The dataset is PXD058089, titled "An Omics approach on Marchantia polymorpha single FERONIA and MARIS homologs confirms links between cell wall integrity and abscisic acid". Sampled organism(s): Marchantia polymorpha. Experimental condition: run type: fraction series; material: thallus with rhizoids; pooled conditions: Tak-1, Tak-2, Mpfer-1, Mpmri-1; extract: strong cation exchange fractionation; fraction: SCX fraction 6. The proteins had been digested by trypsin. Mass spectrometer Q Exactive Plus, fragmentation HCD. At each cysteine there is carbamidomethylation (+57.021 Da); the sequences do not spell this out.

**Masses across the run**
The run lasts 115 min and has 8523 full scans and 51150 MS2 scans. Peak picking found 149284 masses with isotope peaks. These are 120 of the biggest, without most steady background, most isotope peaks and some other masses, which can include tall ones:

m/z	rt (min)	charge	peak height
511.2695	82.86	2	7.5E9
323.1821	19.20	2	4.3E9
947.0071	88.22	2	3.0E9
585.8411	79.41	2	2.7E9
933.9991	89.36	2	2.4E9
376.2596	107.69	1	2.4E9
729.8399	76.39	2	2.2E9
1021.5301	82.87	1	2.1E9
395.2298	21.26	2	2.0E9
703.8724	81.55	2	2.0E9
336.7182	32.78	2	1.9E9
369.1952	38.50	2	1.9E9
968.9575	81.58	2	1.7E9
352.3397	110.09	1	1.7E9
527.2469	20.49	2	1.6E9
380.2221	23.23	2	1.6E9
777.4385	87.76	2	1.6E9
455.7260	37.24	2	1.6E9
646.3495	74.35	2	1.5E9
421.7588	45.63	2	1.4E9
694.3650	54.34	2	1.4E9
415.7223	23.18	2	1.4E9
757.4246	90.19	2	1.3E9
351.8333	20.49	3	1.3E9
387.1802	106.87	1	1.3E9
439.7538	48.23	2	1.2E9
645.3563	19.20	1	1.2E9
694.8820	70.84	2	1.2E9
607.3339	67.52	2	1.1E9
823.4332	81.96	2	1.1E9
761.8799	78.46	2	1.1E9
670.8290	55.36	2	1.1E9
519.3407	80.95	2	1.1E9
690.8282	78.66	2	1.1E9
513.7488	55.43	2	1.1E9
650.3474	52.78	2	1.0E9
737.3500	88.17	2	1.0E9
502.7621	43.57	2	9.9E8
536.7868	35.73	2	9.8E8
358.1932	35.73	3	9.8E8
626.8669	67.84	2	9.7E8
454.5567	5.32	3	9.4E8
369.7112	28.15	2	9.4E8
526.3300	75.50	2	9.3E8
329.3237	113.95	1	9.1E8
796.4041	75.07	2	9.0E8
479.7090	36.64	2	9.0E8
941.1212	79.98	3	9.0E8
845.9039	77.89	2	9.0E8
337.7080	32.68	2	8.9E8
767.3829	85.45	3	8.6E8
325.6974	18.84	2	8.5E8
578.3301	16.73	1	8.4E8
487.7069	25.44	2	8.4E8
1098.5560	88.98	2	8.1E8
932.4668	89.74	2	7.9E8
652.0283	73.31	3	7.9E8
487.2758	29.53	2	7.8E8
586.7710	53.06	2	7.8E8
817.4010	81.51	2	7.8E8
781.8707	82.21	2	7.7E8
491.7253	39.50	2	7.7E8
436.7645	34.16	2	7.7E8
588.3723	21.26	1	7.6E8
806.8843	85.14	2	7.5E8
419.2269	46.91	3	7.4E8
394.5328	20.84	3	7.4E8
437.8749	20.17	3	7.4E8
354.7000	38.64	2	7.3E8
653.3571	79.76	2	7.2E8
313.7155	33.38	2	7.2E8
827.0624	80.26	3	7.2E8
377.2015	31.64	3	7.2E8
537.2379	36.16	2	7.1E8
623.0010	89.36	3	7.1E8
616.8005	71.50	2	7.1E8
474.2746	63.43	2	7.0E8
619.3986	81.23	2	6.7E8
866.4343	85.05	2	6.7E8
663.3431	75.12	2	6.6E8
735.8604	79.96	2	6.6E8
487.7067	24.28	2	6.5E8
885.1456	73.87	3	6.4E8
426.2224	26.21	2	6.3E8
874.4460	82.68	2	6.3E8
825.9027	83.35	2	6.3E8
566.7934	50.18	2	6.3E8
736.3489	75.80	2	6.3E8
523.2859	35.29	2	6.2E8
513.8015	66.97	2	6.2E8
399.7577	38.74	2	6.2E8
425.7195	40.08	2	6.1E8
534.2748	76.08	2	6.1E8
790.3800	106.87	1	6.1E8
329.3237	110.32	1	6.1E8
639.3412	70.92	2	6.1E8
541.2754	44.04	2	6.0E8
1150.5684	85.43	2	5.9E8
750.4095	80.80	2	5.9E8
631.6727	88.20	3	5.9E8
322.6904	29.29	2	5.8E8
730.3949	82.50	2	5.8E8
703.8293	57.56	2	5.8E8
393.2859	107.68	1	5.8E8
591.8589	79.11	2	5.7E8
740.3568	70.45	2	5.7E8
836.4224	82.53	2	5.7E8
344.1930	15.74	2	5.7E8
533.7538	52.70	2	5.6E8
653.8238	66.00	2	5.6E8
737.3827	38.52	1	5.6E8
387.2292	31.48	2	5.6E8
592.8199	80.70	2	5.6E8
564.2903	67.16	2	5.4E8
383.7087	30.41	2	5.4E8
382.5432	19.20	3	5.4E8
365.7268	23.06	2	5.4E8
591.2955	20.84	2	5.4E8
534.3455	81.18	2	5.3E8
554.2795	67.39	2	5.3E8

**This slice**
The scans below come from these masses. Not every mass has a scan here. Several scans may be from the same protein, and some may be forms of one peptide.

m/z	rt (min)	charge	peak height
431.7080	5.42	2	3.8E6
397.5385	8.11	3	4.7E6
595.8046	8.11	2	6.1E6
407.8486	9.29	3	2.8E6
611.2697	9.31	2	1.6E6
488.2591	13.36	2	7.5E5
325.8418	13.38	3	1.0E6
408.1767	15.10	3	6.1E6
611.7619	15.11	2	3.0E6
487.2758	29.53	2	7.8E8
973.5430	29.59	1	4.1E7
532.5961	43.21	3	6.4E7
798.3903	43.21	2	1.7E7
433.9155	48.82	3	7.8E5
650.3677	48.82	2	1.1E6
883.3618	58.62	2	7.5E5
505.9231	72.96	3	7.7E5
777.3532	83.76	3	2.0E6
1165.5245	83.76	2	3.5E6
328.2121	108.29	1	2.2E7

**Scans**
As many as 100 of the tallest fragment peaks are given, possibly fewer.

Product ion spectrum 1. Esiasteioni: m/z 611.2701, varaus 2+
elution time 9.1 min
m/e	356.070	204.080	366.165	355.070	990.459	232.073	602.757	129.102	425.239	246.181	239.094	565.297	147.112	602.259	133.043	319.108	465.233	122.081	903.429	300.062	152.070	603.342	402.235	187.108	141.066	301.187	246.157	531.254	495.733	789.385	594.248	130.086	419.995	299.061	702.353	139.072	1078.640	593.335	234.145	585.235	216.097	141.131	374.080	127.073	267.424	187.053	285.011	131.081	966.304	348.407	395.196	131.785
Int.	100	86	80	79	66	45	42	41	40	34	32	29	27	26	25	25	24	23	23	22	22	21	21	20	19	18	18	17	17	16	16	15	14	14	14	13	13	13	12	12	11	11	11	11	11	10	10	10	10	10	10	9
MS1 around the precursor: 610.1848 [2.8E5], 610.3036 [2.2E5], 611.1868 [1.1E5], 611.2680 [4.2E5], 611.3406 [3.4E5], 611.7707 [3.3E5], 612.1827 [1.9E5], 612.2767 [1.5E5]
Peak assignments:
y1-H2O 129.102
y1-NH3 130.086
a1 133.043
y1 147.112
a2 204.080
b2 232.073
y3 301.187
b3 319.108
y7^2 395.196
y4 402.235
y9^2 495.733
y10^2 531.254
y5 565.297
precursor-H2O^2 602.259
precursor-NH3^2 602.757
y6 702.353
y7 789.385
y8 903.429
y9 990.459
Proposed sequence: CASNSHYTGPK (confidence 99%)

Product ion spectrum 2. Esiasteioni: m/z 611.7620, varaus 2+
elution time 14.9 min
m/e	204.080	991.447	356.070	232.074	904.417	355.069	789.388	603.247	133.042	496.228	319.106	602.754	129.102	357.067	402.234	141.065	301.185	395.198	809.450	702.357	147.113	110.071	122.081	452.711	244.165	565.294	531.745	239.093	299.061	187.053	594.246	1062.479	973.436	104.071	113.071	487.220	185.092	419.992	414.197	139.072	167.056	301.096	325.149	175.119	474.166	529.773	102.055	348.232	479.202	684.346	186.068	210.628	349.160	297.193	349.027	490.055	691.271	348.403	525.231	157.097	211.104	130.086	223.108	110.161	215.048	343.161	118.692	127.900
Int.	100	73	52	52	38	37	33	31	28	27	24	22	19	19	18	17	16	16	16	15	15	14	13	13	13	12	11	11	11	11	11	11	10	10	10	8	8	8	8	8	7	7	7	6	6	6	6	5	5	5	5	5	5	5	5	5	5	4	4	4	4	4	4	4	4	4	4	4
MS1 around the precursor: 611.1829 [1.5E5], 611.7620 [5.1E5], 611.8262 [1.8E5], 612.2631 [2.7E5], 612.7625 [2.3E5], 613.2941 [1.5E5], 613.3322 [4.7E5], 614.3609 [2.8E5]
Compared with scan 1, this peptide measures about 0.98 Da heavier. Recurring here: that scan's b3, y1, y3, y4, y5, y6, y7 and y7^2. Moved by the same mass, divided by the ion's charge: scan 1's y8 to 904.417, y9 to 991.447, y9^2 to 496.228, y10^2 to 531.745.
Peak assignments:
imm H 110.071
y1-H2O 129.102
y1-NH3 130.086
a1 133.042
y1 147.113
a2 204.080
b2 232.074
y2 244.165
b3-H2O 301.096
y3 301.185
b3 319.106
y7^2 395.198
y4 402.234
y8^2 452.711
y9-H2O^2 487.220
y9^2 496.228
y10^2 531.745
y5 565.294
precursor-H2O^2 602.754
precursor-NH3^2 603.247
y6-H2O 684.346
y6 702.357
y7 789.388
y8 904.417
y9-H2O 973.436
y9 991.447
y10 1062.479
Proposed sequence: CASN[Deamidated]SHYTGPK (confidence 99%)

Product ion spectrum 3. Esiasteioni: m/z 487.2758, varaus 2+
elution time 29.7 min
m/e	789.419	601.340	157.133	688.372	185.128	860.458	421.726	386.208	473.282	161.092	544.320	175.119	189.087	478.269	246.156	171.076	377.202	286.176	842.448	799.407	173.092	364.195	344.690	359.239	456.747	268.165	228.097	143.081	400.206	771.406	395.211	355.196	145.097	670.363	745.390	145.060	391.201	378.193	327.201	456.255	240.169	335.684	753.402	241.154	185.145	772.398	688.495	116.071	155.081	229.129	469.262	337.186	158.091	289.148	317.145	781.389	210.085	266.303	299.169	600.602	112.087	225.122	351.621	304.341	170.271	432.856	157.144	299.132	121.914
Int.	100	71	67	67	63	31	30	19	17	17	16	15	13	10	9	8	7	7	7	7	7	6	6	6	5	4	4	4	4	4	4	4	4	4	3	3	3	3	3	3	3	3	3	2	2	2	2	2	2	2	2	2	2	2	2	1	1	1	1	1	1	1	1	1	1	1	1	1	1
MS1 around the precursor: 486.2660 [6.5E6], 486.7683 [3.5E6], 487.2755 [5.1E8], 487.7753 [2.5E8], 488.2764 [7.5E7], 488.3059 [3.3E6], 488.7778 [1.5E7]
Peak assignments:
imm R-NH3 112.087
internal SG 145.060
internal AT-CO 145.097
internal AT-H2O 155.081
a2 157.133
y1-NH3 158.091
internal TS-CO 161.092
internal TS-H2O 171.076
internal AT 173.092
y1 175.119
b2 185.128
internal TS 189.087
y2-NH3 229.129
y2 246.156
b3-H2O 268.165
b3 286.176
internal ANL 299.169
internal ATSG 317.145
y7-H2O^2 335.684
y7^2 344.690
b4-H2O 355.196
y3 359.239
y8-H2O^2 386.208
y8^2 395.211
y9-H2O^2 421.726
y4-NH3 456.255
y4 473.282
precursor-H2O^2 478.269
y5 544.320
y6 601.340
y7-H2O 670.363
y7 688.372
y8-H2O 771.406
y8-NH3 772.398
y8 789.419
y9-H2O 842.448
y9 860.458
Proposed sequence: LATSGANLAR (confidence 99%)

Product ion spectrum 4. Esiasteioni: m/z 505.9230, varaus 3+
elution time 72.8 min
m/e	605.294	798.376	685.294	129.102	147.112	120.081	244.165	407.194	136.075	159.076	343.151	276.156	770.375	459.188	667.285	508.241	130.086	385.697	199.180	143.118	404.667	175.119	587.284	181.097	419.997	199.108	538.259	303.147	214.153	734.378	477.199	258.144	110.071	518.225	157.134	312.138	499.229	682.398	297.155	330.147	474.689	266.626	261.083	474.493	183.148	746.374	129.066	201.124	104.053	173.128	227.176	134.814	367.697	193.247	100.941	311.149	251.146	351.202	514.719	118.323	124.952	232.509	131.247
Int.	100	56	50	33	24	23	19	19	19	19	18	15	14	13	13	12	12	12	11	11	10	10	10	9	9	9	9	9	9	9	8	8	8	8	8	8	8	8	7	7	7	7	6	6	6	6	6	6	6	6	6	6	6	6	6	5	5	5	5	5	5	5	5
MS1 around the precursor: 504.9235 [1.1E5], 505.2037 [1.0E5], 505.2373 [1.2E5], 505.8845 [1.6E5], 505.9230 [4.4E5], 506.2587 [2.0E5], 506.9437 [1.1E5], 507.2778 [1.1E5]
Peak assignments:
imm M 104.053
imm H 110.071
y1-H2O 129.102
y1-NH3 130.086
y1 147.112
a2 159.076
internal PT-H2O 181.097
internal PT 199.108
internal LL-CO 199.180
internal LL 227.176
y2-H2O 258.144
y2 276.156
y5^2 303.147
internal PTM-H2O 312.138
internal PTM 330.147
b6^2 343.151
y3 407.194
internal PTME 459.188
internal LHTM[Oxidation] 499.229
y4 508.241
b5 538.259
y5-H2O 587.284
y5 605.294
b6-H2O 667.285
b6 685.294
b7-CH4SO 734.378
b7 798.376
Proposed sequence: DALHTM[Oxidation]LLPTMEK (confidence 99%)

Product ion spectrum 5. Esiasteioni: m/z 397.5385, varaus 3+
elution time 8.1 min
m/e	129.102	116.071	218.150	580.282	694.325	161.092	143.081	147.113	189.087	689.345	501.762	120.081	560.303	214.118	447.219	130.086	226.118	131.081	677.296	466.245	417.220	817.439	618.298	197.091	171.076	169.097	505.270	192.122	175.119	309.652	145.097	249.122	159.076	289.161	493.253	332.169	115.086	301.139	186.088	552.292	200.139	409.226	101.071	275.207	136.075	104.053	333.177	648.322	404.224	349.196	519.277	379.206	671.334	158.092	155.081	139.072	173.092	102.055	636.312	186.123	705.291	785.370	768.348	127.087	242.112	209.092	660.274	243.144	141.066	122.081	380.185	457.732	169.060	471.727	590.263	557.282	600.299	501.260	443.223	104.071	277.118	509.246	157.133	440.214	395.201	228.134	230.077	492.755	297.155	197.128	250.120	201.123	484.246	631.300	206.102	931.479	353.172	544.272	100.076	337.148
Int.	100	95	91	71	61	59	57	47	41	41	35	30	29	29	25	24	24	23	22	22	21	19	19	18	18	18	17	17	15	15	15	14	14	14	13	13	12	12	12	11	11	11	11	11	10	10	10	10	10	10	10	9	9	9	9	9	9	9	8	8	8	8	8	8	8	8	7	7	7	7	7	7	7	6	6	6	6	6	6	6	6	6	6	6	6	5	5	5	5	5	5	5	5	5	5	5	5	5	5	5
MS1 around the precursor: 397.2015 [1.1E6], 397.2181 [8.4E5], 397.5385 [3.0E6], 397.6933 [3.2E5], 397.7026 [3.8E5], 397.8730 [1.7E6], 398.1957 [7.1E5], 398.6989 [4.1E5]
Peak assignments:
imm E 102.055
y1-H2O 129.102
y1-NH3 130.086
y1 147.113
a2 161.092
b2-H2O 171.076
b2 189.087
y2-H2O 200.139
y2-NH3 201.123
y2 218.150
b3-H2O 242.112
y3 333.177
y7^2 409.226
internal ANKE 443.223
y4 447.219
y8-NH3^2 457.732
y8^2 466.245
b5-H2O 484.246
y9-H2O^2 492.755
y9-NH3^2 493.253
y9^2 501.762
y10^2 552.292
y5 560.303
b6 631.300
y6-H2O 671.334
y6 689.345
y7 817.439
y8 931.479
Proposed sequence: STANKELNDAK (confidence 99%)

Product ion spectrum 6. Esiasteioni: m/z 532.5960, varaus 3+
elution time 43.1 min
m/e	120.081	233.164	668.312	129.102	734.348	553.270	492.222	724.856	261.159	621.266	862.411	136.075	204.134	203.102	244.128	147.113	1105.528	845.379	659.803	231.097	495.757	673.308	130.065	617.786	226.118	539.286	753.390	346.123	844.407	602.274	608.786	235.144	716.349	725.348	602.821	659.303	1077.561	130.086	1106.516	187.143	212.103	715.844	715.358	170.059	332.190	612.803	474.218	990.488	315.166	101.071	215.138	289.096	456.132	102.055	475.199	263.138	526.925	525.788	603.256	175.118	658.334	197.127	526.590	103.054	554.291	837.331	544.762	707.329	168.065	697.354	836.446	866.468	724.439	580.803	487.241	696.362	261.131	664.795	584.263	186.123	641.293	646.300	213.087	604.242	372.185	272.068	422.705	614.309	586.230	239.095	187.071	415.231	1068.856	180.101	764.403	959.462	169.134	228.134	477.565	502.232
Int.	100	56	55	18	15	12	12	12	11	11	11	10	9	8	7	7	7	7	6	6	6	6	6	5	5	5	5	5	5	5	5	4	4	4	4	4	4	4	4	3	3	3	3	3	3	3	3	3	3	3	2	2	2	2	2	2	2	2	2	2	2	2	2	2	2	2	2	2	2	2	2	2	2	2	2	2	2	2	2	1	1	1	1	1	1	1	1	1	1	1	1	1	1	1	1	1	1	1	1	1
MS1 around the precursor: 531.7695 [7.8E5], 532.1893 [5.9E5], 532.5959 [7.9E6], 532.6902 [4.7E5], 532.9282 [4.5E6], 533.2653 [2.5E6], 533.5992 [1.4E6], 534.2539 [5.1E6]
Peak assignments:
imm Q 101.071
imm E 102.055
imm F 120.081
y1-H2O 129.102
y1-NH3 130.086
y1 147.113
y2-H2O 186.123
internal LT-CO 187.143
internal LT-H2O 197.127
internal TE-CO 203.102
y2 204.134
internal TE-H2O 213.087
internal LT 215.138
internal TE 231.097
a2 233.164
internal DK 244.128
b2 261.159
internal CQ 289.096
y3-NH3 315.166
y3 332.190
internal TED 346.123
internal DKQ 372.185
y7-H2O^2 422.705
internal TEDK 474.218
y4-NH3 475.199
y8-NH3^2 487.241
y4 492.222
y8^2 495.757
precursor-H2O^3 526.590
precursor-NH3^3 526.925
y9-NH3^2 544.762
y9^2 553.270
y5-H2O 603.256
y5-NH3 604.242
y10-H2O^2 608.786
y10^2 617.786
y5 621.266
y11-H2O^2 659.303
y11-NH3^2 659.803
y11^2 668.312
y12-H2O^2 715.844
y12-H2O^2 M+1 716.349
y12^2 724.856
y6 734.348
y7-NH3 845.379
y7 862.411
y9 1105.528
Proposed sequence: FLTEDKQLECQGK (confidence 99%)

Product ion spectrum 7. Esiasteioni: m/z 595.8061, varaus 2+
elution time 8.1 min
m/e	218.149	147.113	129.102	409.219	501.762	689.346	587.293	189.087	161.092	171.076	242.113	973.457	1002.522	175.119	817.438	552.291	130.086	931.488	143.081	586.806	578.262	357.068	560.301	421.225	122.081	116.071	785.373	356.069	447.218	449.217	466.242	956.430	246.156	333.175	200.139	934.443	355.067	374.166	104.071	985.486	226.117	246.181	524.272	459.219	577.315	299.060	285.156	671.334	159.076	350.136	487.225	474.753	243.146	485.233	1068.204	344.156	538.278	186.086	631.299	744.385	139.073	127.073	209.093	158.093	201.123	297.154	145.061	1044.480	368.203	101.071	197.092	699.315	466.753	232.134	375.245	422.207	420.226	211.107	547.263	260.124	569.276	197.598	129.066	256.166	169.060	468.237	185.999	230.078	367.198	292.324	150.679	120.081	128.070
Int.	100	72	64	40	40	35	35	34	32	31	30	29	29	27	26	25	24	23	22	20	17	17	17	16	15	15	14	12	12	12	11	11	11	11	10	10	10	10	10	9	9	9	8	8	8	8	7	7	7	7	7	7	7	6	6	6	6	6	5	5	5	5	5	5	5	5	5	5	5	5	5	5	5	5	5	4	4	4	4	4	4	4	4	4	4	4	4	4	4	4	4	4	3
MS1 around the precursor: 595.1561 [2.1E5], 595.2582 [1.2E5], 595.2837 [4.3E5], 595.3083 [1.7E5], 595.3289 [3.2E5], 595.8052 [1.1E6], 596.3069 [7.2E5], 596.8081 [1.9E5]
Same neutral mass as scan 5, in a different charge state and at about the same time. The peaks in common include scan 5's y5, y6, y7, y7^2, y8, y8^2, y9^2 and y10^2.
Peak assignments:
y1-H2O 129.102
y1-NH3 130.086
y1 147.113
internal AN-CO 158.093
a2 161.092
b2-H2O 171.076
internal AN 186.086
b2 189.087
y2-H2O 200.139
y2-NH3 201.123
y2 218.149
internal ND 230.078
b3-H2O 242.113
internal NK 243.146
b3 260.124
y3 333.175
b4 374.166
y7^2 409.219
y4 447.218
y8^2 466.242
b5-NH3 485.233
b9^2 487.225
y9^2 501.762
y10^2 552.291
y5 560.301
precursor-NH3^2 587.293
b6 631.299
y6-H2O 671.334
y6 689.346
b7 744.385
y7 817.438
y8 931.488
b9-NH3 956.430
b9 973.457
y9-NH3 985.486
y9 1002.522
b10 1044.480
Proposed sequence: STANKELNDAK (confidence 99%)

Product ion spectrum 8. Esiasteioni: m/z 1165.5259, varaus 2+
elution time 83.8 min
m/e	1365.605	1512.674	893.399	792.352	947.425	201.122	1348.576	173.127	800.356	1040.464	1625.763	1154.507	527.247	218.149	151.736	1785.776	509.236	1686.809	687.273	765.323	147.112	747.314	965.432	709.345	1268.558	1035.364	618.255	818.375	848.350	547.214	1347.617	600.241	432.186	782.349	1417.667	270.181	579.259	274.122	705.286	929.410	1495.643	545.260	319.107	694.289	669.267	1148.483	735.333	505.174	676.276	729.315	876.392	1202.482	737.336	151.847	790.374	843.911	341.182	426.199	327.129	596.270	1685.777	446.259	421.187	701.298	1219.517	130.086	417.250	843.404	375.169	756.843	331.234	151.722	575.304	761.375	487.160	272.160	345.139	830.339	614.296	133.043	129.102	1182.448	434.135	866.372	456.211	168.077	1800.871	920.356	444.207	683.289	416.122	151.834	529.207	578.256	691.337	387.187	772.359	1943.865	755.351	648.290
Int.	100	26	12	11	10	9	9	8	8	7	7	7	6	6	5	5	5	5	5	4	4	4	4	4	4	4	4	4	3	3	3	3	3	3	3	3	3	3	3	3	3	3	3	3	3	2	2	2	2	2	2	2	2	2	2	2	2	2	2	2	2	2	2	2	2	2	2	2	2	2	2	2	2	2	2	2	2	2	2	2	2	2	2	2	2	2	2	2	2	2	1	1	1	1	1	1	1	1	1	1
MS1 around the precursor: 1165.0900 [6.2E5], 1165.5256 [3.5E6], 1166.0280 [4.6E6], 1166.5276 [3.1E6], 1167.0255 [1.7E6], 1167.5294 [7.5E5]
Peak assignments:
y1-H2O 129.102
y1-NH3 130.086
imm C(cam) 133.043
y1 147.112
a2 173.127
b2 201.122
y2 218.149
b3 272.160
internal CL 274.122
internal GTC 319.107
y3 331.234
internal ADGT 345.139
internal TCL 375.169
b4 387.187
internal CLF 421.187
b5-H2O 426.199
internal GTCL 432.186
internal DGTC 434.135
b5 444.207
y4 446.259
b6-H2O 527.247
b6 545.260
y5 575.304
b7-H2O 687.273
b7 705.286
y6 735.333
y13^2 756.843
a8 790.374
y7 792.352
b8-H2O 800.356
b8 818.375
y8 893.399
b9-H2O 947.425
b9 965.432
y9 1040.464
y10 1154.507
y11 1268.558
y12-NH3 1348.576
y12 1365.605
y13-NH3 1495.643
y13 1512.674
y14 1625.763
y15 1785.776
y17 1943.865
Proposed sequence: TVADGTCLFPNNFTGCEDLAK (confidence 99%)

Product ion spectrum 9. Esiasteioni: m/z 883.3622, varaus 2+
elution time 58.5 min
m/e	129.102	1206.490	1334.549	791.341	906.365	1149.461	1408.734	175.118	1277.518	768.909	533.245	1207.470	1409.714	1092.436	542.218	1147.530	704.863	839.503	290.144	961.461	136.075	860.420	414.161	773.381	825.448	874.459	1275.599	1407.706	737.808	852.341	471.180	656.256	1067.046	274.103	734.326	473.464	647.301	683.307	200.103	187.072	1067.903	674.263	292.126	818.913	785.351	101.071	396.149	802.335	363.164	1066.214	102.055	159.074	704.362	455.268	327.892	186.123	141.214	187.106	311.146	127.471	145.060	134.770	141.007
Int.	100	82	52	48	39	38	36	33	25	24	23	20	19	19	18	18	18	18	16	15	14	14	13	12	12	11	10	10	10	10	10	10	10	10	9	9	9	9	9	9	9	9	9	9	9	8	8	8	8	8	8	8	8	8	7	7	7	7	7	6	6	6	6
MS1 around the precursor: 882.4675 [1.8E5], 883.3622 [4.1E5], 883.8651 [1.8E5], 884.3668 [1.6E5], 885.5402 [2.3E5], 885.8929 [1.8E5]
Peak assignments:
imm E 102.055
b2 145.060
internal GT 159.074
y1 175.118
internal GE 187.072
b3 274.103
y2 290.144
b5-H2O 414.161
b6-H2O 471.180
y4 533.245
b7-H2O 542.218
b9-H2O 656.256
b9 674.263
y6 734.326
y15-H2O^2 737.808
y7 791.341
y16-H2O^2 802.335
y8 906.365
y9 1092.436
y10 1149.461
y11 1206.490
y12 1277.518
y13 1334.549
Proposed sequence: SGEGTGAGGWDGSNGWDR (confidence 99%)

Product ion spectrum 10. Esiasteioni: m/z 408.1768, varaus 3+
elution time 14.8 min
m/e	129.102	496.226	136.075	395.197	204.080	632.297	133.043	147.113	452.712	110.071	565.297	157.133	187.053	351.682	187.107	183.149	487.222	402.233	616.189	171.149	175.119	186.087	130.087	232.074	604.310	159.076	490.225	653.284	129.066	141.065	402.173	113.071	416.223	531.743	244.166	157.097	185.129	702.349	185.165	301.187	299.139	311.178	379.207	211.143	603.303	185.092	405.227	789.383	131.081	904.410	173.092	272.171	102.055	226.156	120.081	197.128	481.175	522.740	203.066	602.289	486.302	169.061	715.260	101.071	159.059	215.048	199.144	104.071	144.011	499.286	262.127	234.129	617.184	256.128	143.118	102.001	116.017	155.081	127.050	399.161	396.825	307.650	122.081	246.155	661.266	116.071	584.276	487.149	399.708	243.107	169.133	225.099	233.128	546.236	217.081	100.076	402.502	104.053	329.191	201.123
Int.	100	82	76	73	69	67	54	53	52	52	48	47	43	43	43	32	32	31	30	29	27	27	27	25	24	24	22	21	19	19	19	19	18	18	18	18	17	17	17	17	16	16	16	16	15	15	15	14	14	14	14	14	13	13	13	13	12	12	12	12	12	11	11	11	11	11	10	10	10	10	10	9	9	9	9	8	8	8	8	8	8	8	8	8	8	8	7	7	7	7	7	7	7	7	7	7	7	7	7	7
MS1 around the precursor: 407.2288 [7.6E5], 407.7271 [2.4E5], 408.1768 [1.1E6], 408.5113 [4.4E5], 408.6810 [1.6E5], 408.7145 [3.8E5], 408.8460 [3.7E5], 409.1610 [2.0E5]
The same neutral mass as scan 2, at another charge and at about the same time. The peaks in common include that scan's y5, y6, y7, y7^2, y8, y8^2, y9^2 and y10^2.
Peak assignments:
imm H 110.071
y1-H2O 129.102
y1-NH3 130.087
internal AS-CO 131.081
a1 133.043
imm Y 136.075
internal AS-H2O 141.065
y1 147.113
internal GP 155.081
internal AS 159.076
internal SN[Deamidated] 203.066
a2 204.080
internal SH 225.099
y2-H2O 226.156
b2 232.074
y2 244.166
internal TGP 256.128
y3 301.187
y6^2 351.682
y7^2 395.197
precursor-H2O^3 402.173
y4 402.233
precursor-NH3^3 402.502
y8^2 452.712
b9-H2O^2 481.175
y9-H2O^2 487.222
y9^2 496.226
y10-H2O^2 522.740
y10^2 531.743
y5 565.297
y6 702.349
y7 789.383
y8 904.410
Proposed sequence: CASN[Deamidated]SHYTGPK (confidence 99%)

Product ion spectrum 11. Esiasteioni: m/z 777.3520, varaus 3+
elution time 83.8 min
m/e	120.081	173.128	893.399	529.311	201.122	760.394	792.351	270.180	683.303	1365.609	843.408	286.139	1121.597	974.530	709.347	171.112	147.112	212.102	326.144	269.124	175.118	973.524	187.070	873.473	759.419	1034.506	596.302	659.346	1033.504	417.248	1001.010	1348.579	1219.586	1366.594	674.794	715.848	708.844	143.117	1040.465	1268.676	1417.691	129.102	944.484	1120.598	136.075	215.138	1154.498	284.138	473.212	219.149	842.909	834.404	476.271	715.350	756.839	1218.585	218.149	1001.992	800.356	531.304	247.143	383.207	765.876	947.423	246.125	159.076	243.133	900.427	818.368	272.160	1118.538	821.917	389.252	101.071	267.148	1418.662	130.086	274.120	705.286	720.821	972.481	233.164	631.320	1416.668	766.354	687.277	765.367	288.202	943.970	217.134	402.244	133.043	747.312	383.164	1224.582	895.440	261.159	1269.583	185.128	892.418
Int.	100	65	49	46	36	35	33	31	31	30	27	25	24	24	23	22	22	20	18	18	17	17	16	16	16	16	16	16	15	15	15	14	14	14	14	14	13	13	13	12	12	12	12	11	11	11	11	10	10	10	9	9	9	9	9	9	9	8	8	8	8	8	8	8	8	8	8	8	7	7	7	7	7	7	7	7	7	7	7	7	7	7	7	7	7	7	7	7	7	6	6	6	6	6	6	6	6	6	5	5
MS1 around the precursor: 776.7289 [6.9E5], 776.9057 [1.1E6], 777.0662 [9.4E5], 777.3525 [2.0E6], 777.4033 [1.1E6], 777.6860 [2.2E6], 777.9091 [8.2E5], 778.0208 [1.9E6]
Same neutral mass as scan 8, at another charge and at about the same time. Shared peaks include that scan's b8, y1, y2, y7, y8, y9, y12 and y13^2.
Peak assignments:
imm F 120.081
y1-H2O 129.102
y1-NH3 130.086
imm C(cam) 133.043
y1 147.112
a2 173.128
b2 201.122
y2 218.149
b3 272.160
internal PNN 326.144
internal FPNN 473.212
y12-NH3^2 674.794
y12^2 683.303
b7-H2O 687.277
b7 705.286
y13^2 756.839
y7 792.351
b8-H2O 800.356
b8 818.368
y8 893.399
b9-H2O 947.423
y9 1040.465
y12-NH3 1348.579
y12 1365.609
Proposed sequence: TVADGTCLFPNNFTGCEDLAK (confidence 99%)
Further peaks fit a co-eluting peptide: GEVFFGQNVVSEIK (2+), giving b2 187.070, b3 286.139, y4 476.271, y9 973.524, y10 1120.598

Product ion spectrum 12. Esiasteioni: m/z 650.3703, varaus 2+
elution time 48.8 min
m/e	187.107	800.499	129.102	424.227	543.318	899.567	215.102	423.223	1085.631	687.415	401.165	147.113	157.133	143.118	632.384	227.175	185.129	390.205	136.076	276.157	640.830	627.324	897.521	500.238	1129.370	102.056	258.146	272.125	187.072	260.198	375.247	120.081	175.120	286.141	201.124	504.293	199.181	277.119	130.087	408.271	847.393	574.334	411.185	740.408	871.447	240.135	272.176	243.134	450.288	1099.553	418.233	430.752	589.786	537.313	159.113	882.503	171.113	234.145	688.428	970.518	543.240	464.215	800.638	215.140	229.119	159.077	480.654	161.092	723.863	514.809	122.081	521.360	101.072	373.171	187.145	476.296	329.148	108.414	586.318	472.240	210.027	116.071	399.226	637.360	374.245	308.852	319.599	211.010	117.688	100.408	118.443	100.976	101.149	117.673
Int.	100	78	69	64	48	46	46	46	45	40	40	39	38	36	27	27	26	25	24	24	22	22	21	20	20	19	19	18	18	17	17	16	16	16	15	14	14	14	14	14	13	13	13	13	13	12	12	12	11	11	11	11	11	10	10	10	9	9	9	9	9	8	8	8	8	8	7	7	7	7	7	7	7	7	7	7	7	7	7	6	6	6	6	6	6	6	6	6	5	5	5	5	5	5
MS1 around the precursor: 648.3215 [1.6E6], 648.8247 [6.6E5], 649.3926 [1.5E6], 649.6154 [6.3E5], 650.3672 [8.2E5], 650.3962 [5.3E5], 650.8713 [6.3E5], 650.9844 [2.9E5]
Peak assignments:
imm E 102.056
y1-H2O 129.102
y1-NH3 130.087
y1 147.113
a2 187.107
b2 215.102
y2 234.145
b3 272.125
internal VGE 286.141
a4 373.171
internal GEVI 399.226
b4 401.165
y4 418.233
y8^2 450.288
a5 472.240
b5 500.238
y9^2 514.809
y10^2 543.318
y5 574.334
y6 687.415
y7 800.499
b8 882.503
y8 899.567
y10 1085.631
Proposed sequence: DVGEVIIRPSSK (confidence 99%)
Further peaks fit a co-eluting peptide: QAEVMISGPGPGR (2+), giving y1 175.120, b3 329.148, y7 627.324, y8 740.408, y9 871.447, y10 970.518, y11 1099.553

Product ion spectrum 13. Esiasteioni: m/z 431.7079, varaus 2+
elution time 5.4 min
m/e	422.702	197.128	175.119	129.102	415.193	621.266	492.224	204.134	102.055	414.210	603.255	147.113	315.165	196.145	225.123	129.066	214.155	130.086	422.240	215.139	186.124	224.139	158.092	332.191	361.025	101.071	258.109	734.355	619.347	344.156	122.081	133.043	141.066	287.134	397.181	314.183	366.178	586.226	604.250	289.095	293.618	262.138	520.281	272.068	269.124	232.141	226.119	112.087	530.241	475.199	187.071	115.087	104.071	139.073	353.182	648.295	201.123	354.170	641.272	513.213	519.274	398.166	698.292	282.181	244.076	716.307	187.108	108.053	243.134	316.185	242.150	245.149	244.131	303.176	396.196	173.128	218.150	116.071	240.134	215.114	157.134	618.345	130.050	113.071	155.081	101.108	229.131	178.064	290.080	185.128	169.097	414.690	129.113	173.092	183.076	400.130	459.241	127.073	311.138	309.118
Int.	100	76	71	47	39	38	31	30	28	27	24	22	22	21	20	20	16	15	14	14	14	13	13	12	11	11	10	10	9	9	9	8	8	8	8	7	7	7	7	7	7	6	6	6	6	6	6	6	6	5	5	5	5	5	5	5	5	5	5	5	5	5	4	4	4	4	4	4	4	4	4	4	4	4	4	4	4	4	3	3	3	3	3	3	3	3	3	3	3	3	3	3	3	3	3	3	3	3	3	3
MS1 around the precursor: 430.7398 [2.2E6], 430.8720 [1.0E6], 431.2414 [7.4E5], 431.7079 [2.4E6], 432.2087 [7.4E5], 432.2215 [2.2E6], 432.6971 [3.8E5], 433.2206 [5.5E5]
Compared with scan 6, this peptide measures about 733.36 Da lighter. The peaks in common include scan 6's y1, y2, y3, y4, y5 and y6.
Peak assignments:
a1 101.071
imm K 101.108
imm E 102.055
y1-H2O 129.102
y1-NH3 130.086
imm C(cam) 133.043
y1 147.113
y2-H2O 186.124
y2-NH3 187.108
y2 204.134
a2 214.155
b2-H2O 224.139
b2-NH3 225.123
b2 242.150
y5^2 311.138
y3-H2O 314.183
y3-NH3 315.165
y3 332.191
b3-H2O 353.182
b3-NH3 354.170
precursor-H2O^2 422.702
y4-NH3 475.199
y4 492.224
b4-H2O 513.213
y5-H2O 603.255
y5 621.266
b5-H2O 641.272
b6-H2O 698.292
b6 716.307
y6 734.355
Proposed sequence: QLECQGK (confidence 99%)

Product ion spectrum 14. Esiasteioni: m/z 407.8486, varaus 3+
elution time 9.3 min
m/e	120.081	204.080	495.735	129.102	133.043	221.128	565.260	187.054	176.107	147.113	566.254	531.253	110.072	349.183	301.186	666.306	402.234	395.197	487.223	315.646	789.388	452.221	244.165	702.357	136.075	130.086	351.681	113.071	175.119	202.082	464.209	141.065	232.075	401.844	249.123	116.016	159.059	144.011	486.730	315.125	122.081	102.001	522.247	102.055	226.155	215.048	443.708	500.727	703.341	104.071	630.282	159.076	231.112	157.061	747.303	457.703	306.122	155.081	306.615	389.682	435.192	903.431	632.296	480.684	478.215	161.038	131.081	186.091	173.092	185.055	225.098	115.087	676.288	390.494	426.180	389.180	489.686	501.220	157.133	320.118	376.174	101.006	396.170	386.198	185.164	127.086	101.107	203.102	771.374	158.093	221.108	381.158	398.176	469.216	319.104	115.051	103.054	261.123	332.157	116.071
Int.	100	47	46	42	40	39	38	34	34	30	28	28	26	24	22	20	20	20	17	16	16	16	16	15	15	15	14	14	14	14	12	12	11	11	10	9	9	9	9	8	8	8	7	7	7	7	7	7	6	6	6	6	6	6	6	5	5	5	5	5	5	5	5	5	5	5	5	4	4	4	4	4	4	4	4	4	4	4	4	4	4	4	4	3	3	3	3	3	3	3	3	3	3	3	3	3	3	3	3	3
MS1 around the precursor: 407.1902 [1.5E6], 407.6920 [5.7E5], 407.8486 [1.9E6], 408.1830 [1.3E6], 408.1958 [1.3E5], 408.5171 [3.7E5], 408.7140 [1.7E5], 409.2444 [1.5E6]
The same neutral mass as scan 1, in a different charge state and at about the same time. The peaks in common include scan 1's y3, y4, y6, y7, y7^2, y8, y9^2 and y10^2.
Peak assignments:
imm K 101.107
imm H 110.072
y1-H2O 129.102
y1-NH3 130.086
a1 133.043
imm Y 136.075
y1 147.113
a2 204.080
y2-H2O 226.155
b2 232.075
y2 244.165
y3 301.186
b3 319.104
b6-H2O^2 320.118
y6^2 351.681
y7^2 395.197
precursor-H2O^3 401.844
y4 402.234
y8-NH3^2 443.708
y8^2 452.221
b9-H2O^2 480.684
y9-H2O^2 486.730
y9-NH3^2 487.223
b9^2 489.686
y9^2 495.735
y10-H2O^2 522.247
y10^2 531.253
y6 702.357
y7-H2O 771.374
y7 789.388
y8 903.431
Proposed sequence: CASNSHYTGPK (confidence 99%)

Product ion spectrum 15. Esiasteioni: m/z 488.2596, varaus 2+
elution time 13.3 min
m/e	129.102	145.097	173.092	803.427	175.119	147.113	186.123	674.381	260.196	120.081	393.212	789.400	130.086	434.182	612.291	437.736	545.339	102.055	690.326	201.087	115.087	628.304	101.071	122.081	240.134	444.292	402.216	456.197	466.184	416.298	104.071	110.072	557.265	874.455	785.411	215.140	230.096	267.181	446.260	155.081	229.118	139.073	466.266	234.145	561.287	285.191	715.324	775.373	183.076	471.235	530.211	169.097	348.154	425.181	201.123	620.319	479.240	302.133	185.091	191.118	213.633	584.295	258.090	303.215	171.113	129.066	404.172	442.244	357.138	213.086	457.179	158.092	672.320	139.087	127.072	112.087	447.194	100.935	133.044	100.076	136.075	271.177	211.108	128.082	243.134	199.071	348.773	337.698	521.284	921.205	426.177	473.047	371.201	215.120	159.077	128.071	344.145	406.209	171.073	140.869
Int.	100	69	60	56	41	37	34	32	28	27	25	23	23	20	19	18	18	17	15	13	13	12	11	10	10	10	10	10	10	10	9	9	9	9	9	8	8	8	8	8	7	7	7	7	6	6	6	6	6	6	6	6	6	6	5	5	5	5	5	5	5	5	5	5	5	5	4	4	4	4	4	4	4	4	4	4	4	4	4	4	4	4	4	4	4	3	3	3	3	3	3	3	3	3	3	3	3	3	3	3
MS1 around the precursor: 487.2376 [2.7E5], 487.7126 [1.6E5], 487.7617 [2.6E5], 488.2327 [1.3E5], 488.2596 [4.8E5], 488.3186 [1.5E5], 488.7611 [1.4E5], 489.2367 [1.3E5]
Peak assignments:
imm E 102.055
imm R-NH3 112.087
a2 145.097
b2-H2O 155.081
y1-NH3 158.092
b2 173.092
y1 175.119
b3 302.133
y2 303.215
y5^2 337.698
y6-H2O^2 393.212
y6^2 402.216
y3 416.298
y7^2 437.736
y4 545.339
y5 674.381
y6-H2O 785.411
y6 803.427
y7 874.455
Proposed sequence: TAEEELKR (confidence 99%)
Further peaks fit a co-eluting peptide: GKVEDADLK (2+), giving y1 147.113, b2 186.123, y2 260.196, b3 285.191, y4 446.260, y5 561.287, y6 690.326, b7 715.324, y7 789.400

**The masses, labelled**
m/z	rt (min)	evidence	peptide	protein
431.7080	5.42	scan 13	QLECQGK	Photosystem I reaction center subunit N, chloroplastic (A0A176W4N1)
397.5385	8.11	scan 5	STANKELNDAK	Photosystem I reaction center subunit N, chloroplastic (A0A176W4N1)
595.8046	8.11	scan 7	STANKELNDAK	Photosystem I reaction center subunit N, chloroplastic (A0A176W4N1)
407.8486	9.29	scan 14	CASNSHYTGPK	Photosystem I reaction center subunit N, chloroplastic (A0A176W4N1)
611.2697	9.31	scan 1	CASNSHYTGPK	Photosystem I reaction center subunit N, chloroplastic (A0A176W4N1)
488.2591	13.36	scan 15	TAEEELKR	S1 motif domain-containing protein (A0A176VE59)
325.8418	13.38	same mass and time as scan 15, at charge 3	TAEEELKR	S1 motif domain-containing protein (A0A176VE59)
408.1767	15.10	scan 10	CASN[Deamidated]SHYTGPK	Photosystem I reaction center subunit N, chloroplastic (A0A176W4N1)
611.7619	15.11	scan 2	CASN[Deamidated]SHYTGPK	Photosystem I reaction center subunit N, chloroplastic (A0A176W4N1)
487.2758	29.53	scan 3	LATSGANLAR	Photosystem I reaction center subunit N, chloroplastic (A0A176W4N1)
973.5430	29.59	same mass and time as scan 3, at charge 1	LATSGANLAR	Photosystem I reaction center subunit N, chloroplastic (A0A176W4N1)
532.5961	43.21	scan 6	FLTEDKQLECQGK	Photosystem I reaction center subunit N, chloroplastic (A0A176W4N1)
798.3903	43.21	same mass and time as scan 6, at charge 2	FLTEDKQLECQGK	Photosystem I reaction center subunit N, chloroplastic (A0A176W4N1)
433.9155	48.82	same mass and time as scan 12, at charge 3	DVGEVIIRPSSK	S1 motif domain-containing protein (A0A176VE59)
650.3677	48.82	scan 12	DVGEVIIRPSSK	S1 motif domain-containing protein (A0A176VE59)
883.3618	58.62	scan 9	SGEGTGAGGWDGSNGWDR	S1 motif domain-containing protein (A0A176VE59)
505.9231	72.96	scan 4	DALHTM[Oxidation]LLPTMEK	S1 motif domain-containing protein (A0A176VE59)
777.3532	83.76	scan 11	TVADGTCLFPNNFTGCEDLAK	Photosystem I reaction center subunit N, chloroplastic (A0A176W4N1)
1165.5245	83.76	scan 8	TVADGTCLFPNNFTGCEDLAK	Photosystem I reaction center subunit N, chloroplastic (A0A176W4N1)
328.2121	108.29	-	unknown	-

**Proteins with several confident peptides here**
- Scans 1, 2, 3, 5, 6, 7, 8, 10, 11, 13 and 14: 6 peptides of Photosystem I reaction center subunit N, chloroplastic (AXG93_2779s1190, A0A176W4N1). These scans cover residues 88-98, 100-109, 112-132, 138-150 and 155-165 of its 165 residues.
- Scans 4, 9, 12 and 15: 4 peptides of S1 motif domain-containing protein (AXG93_4448s1170, A0A176VE59). These scans cover residues 158-165, 698-710, 1289-1300 and 1497-1514 of its 2094 residues.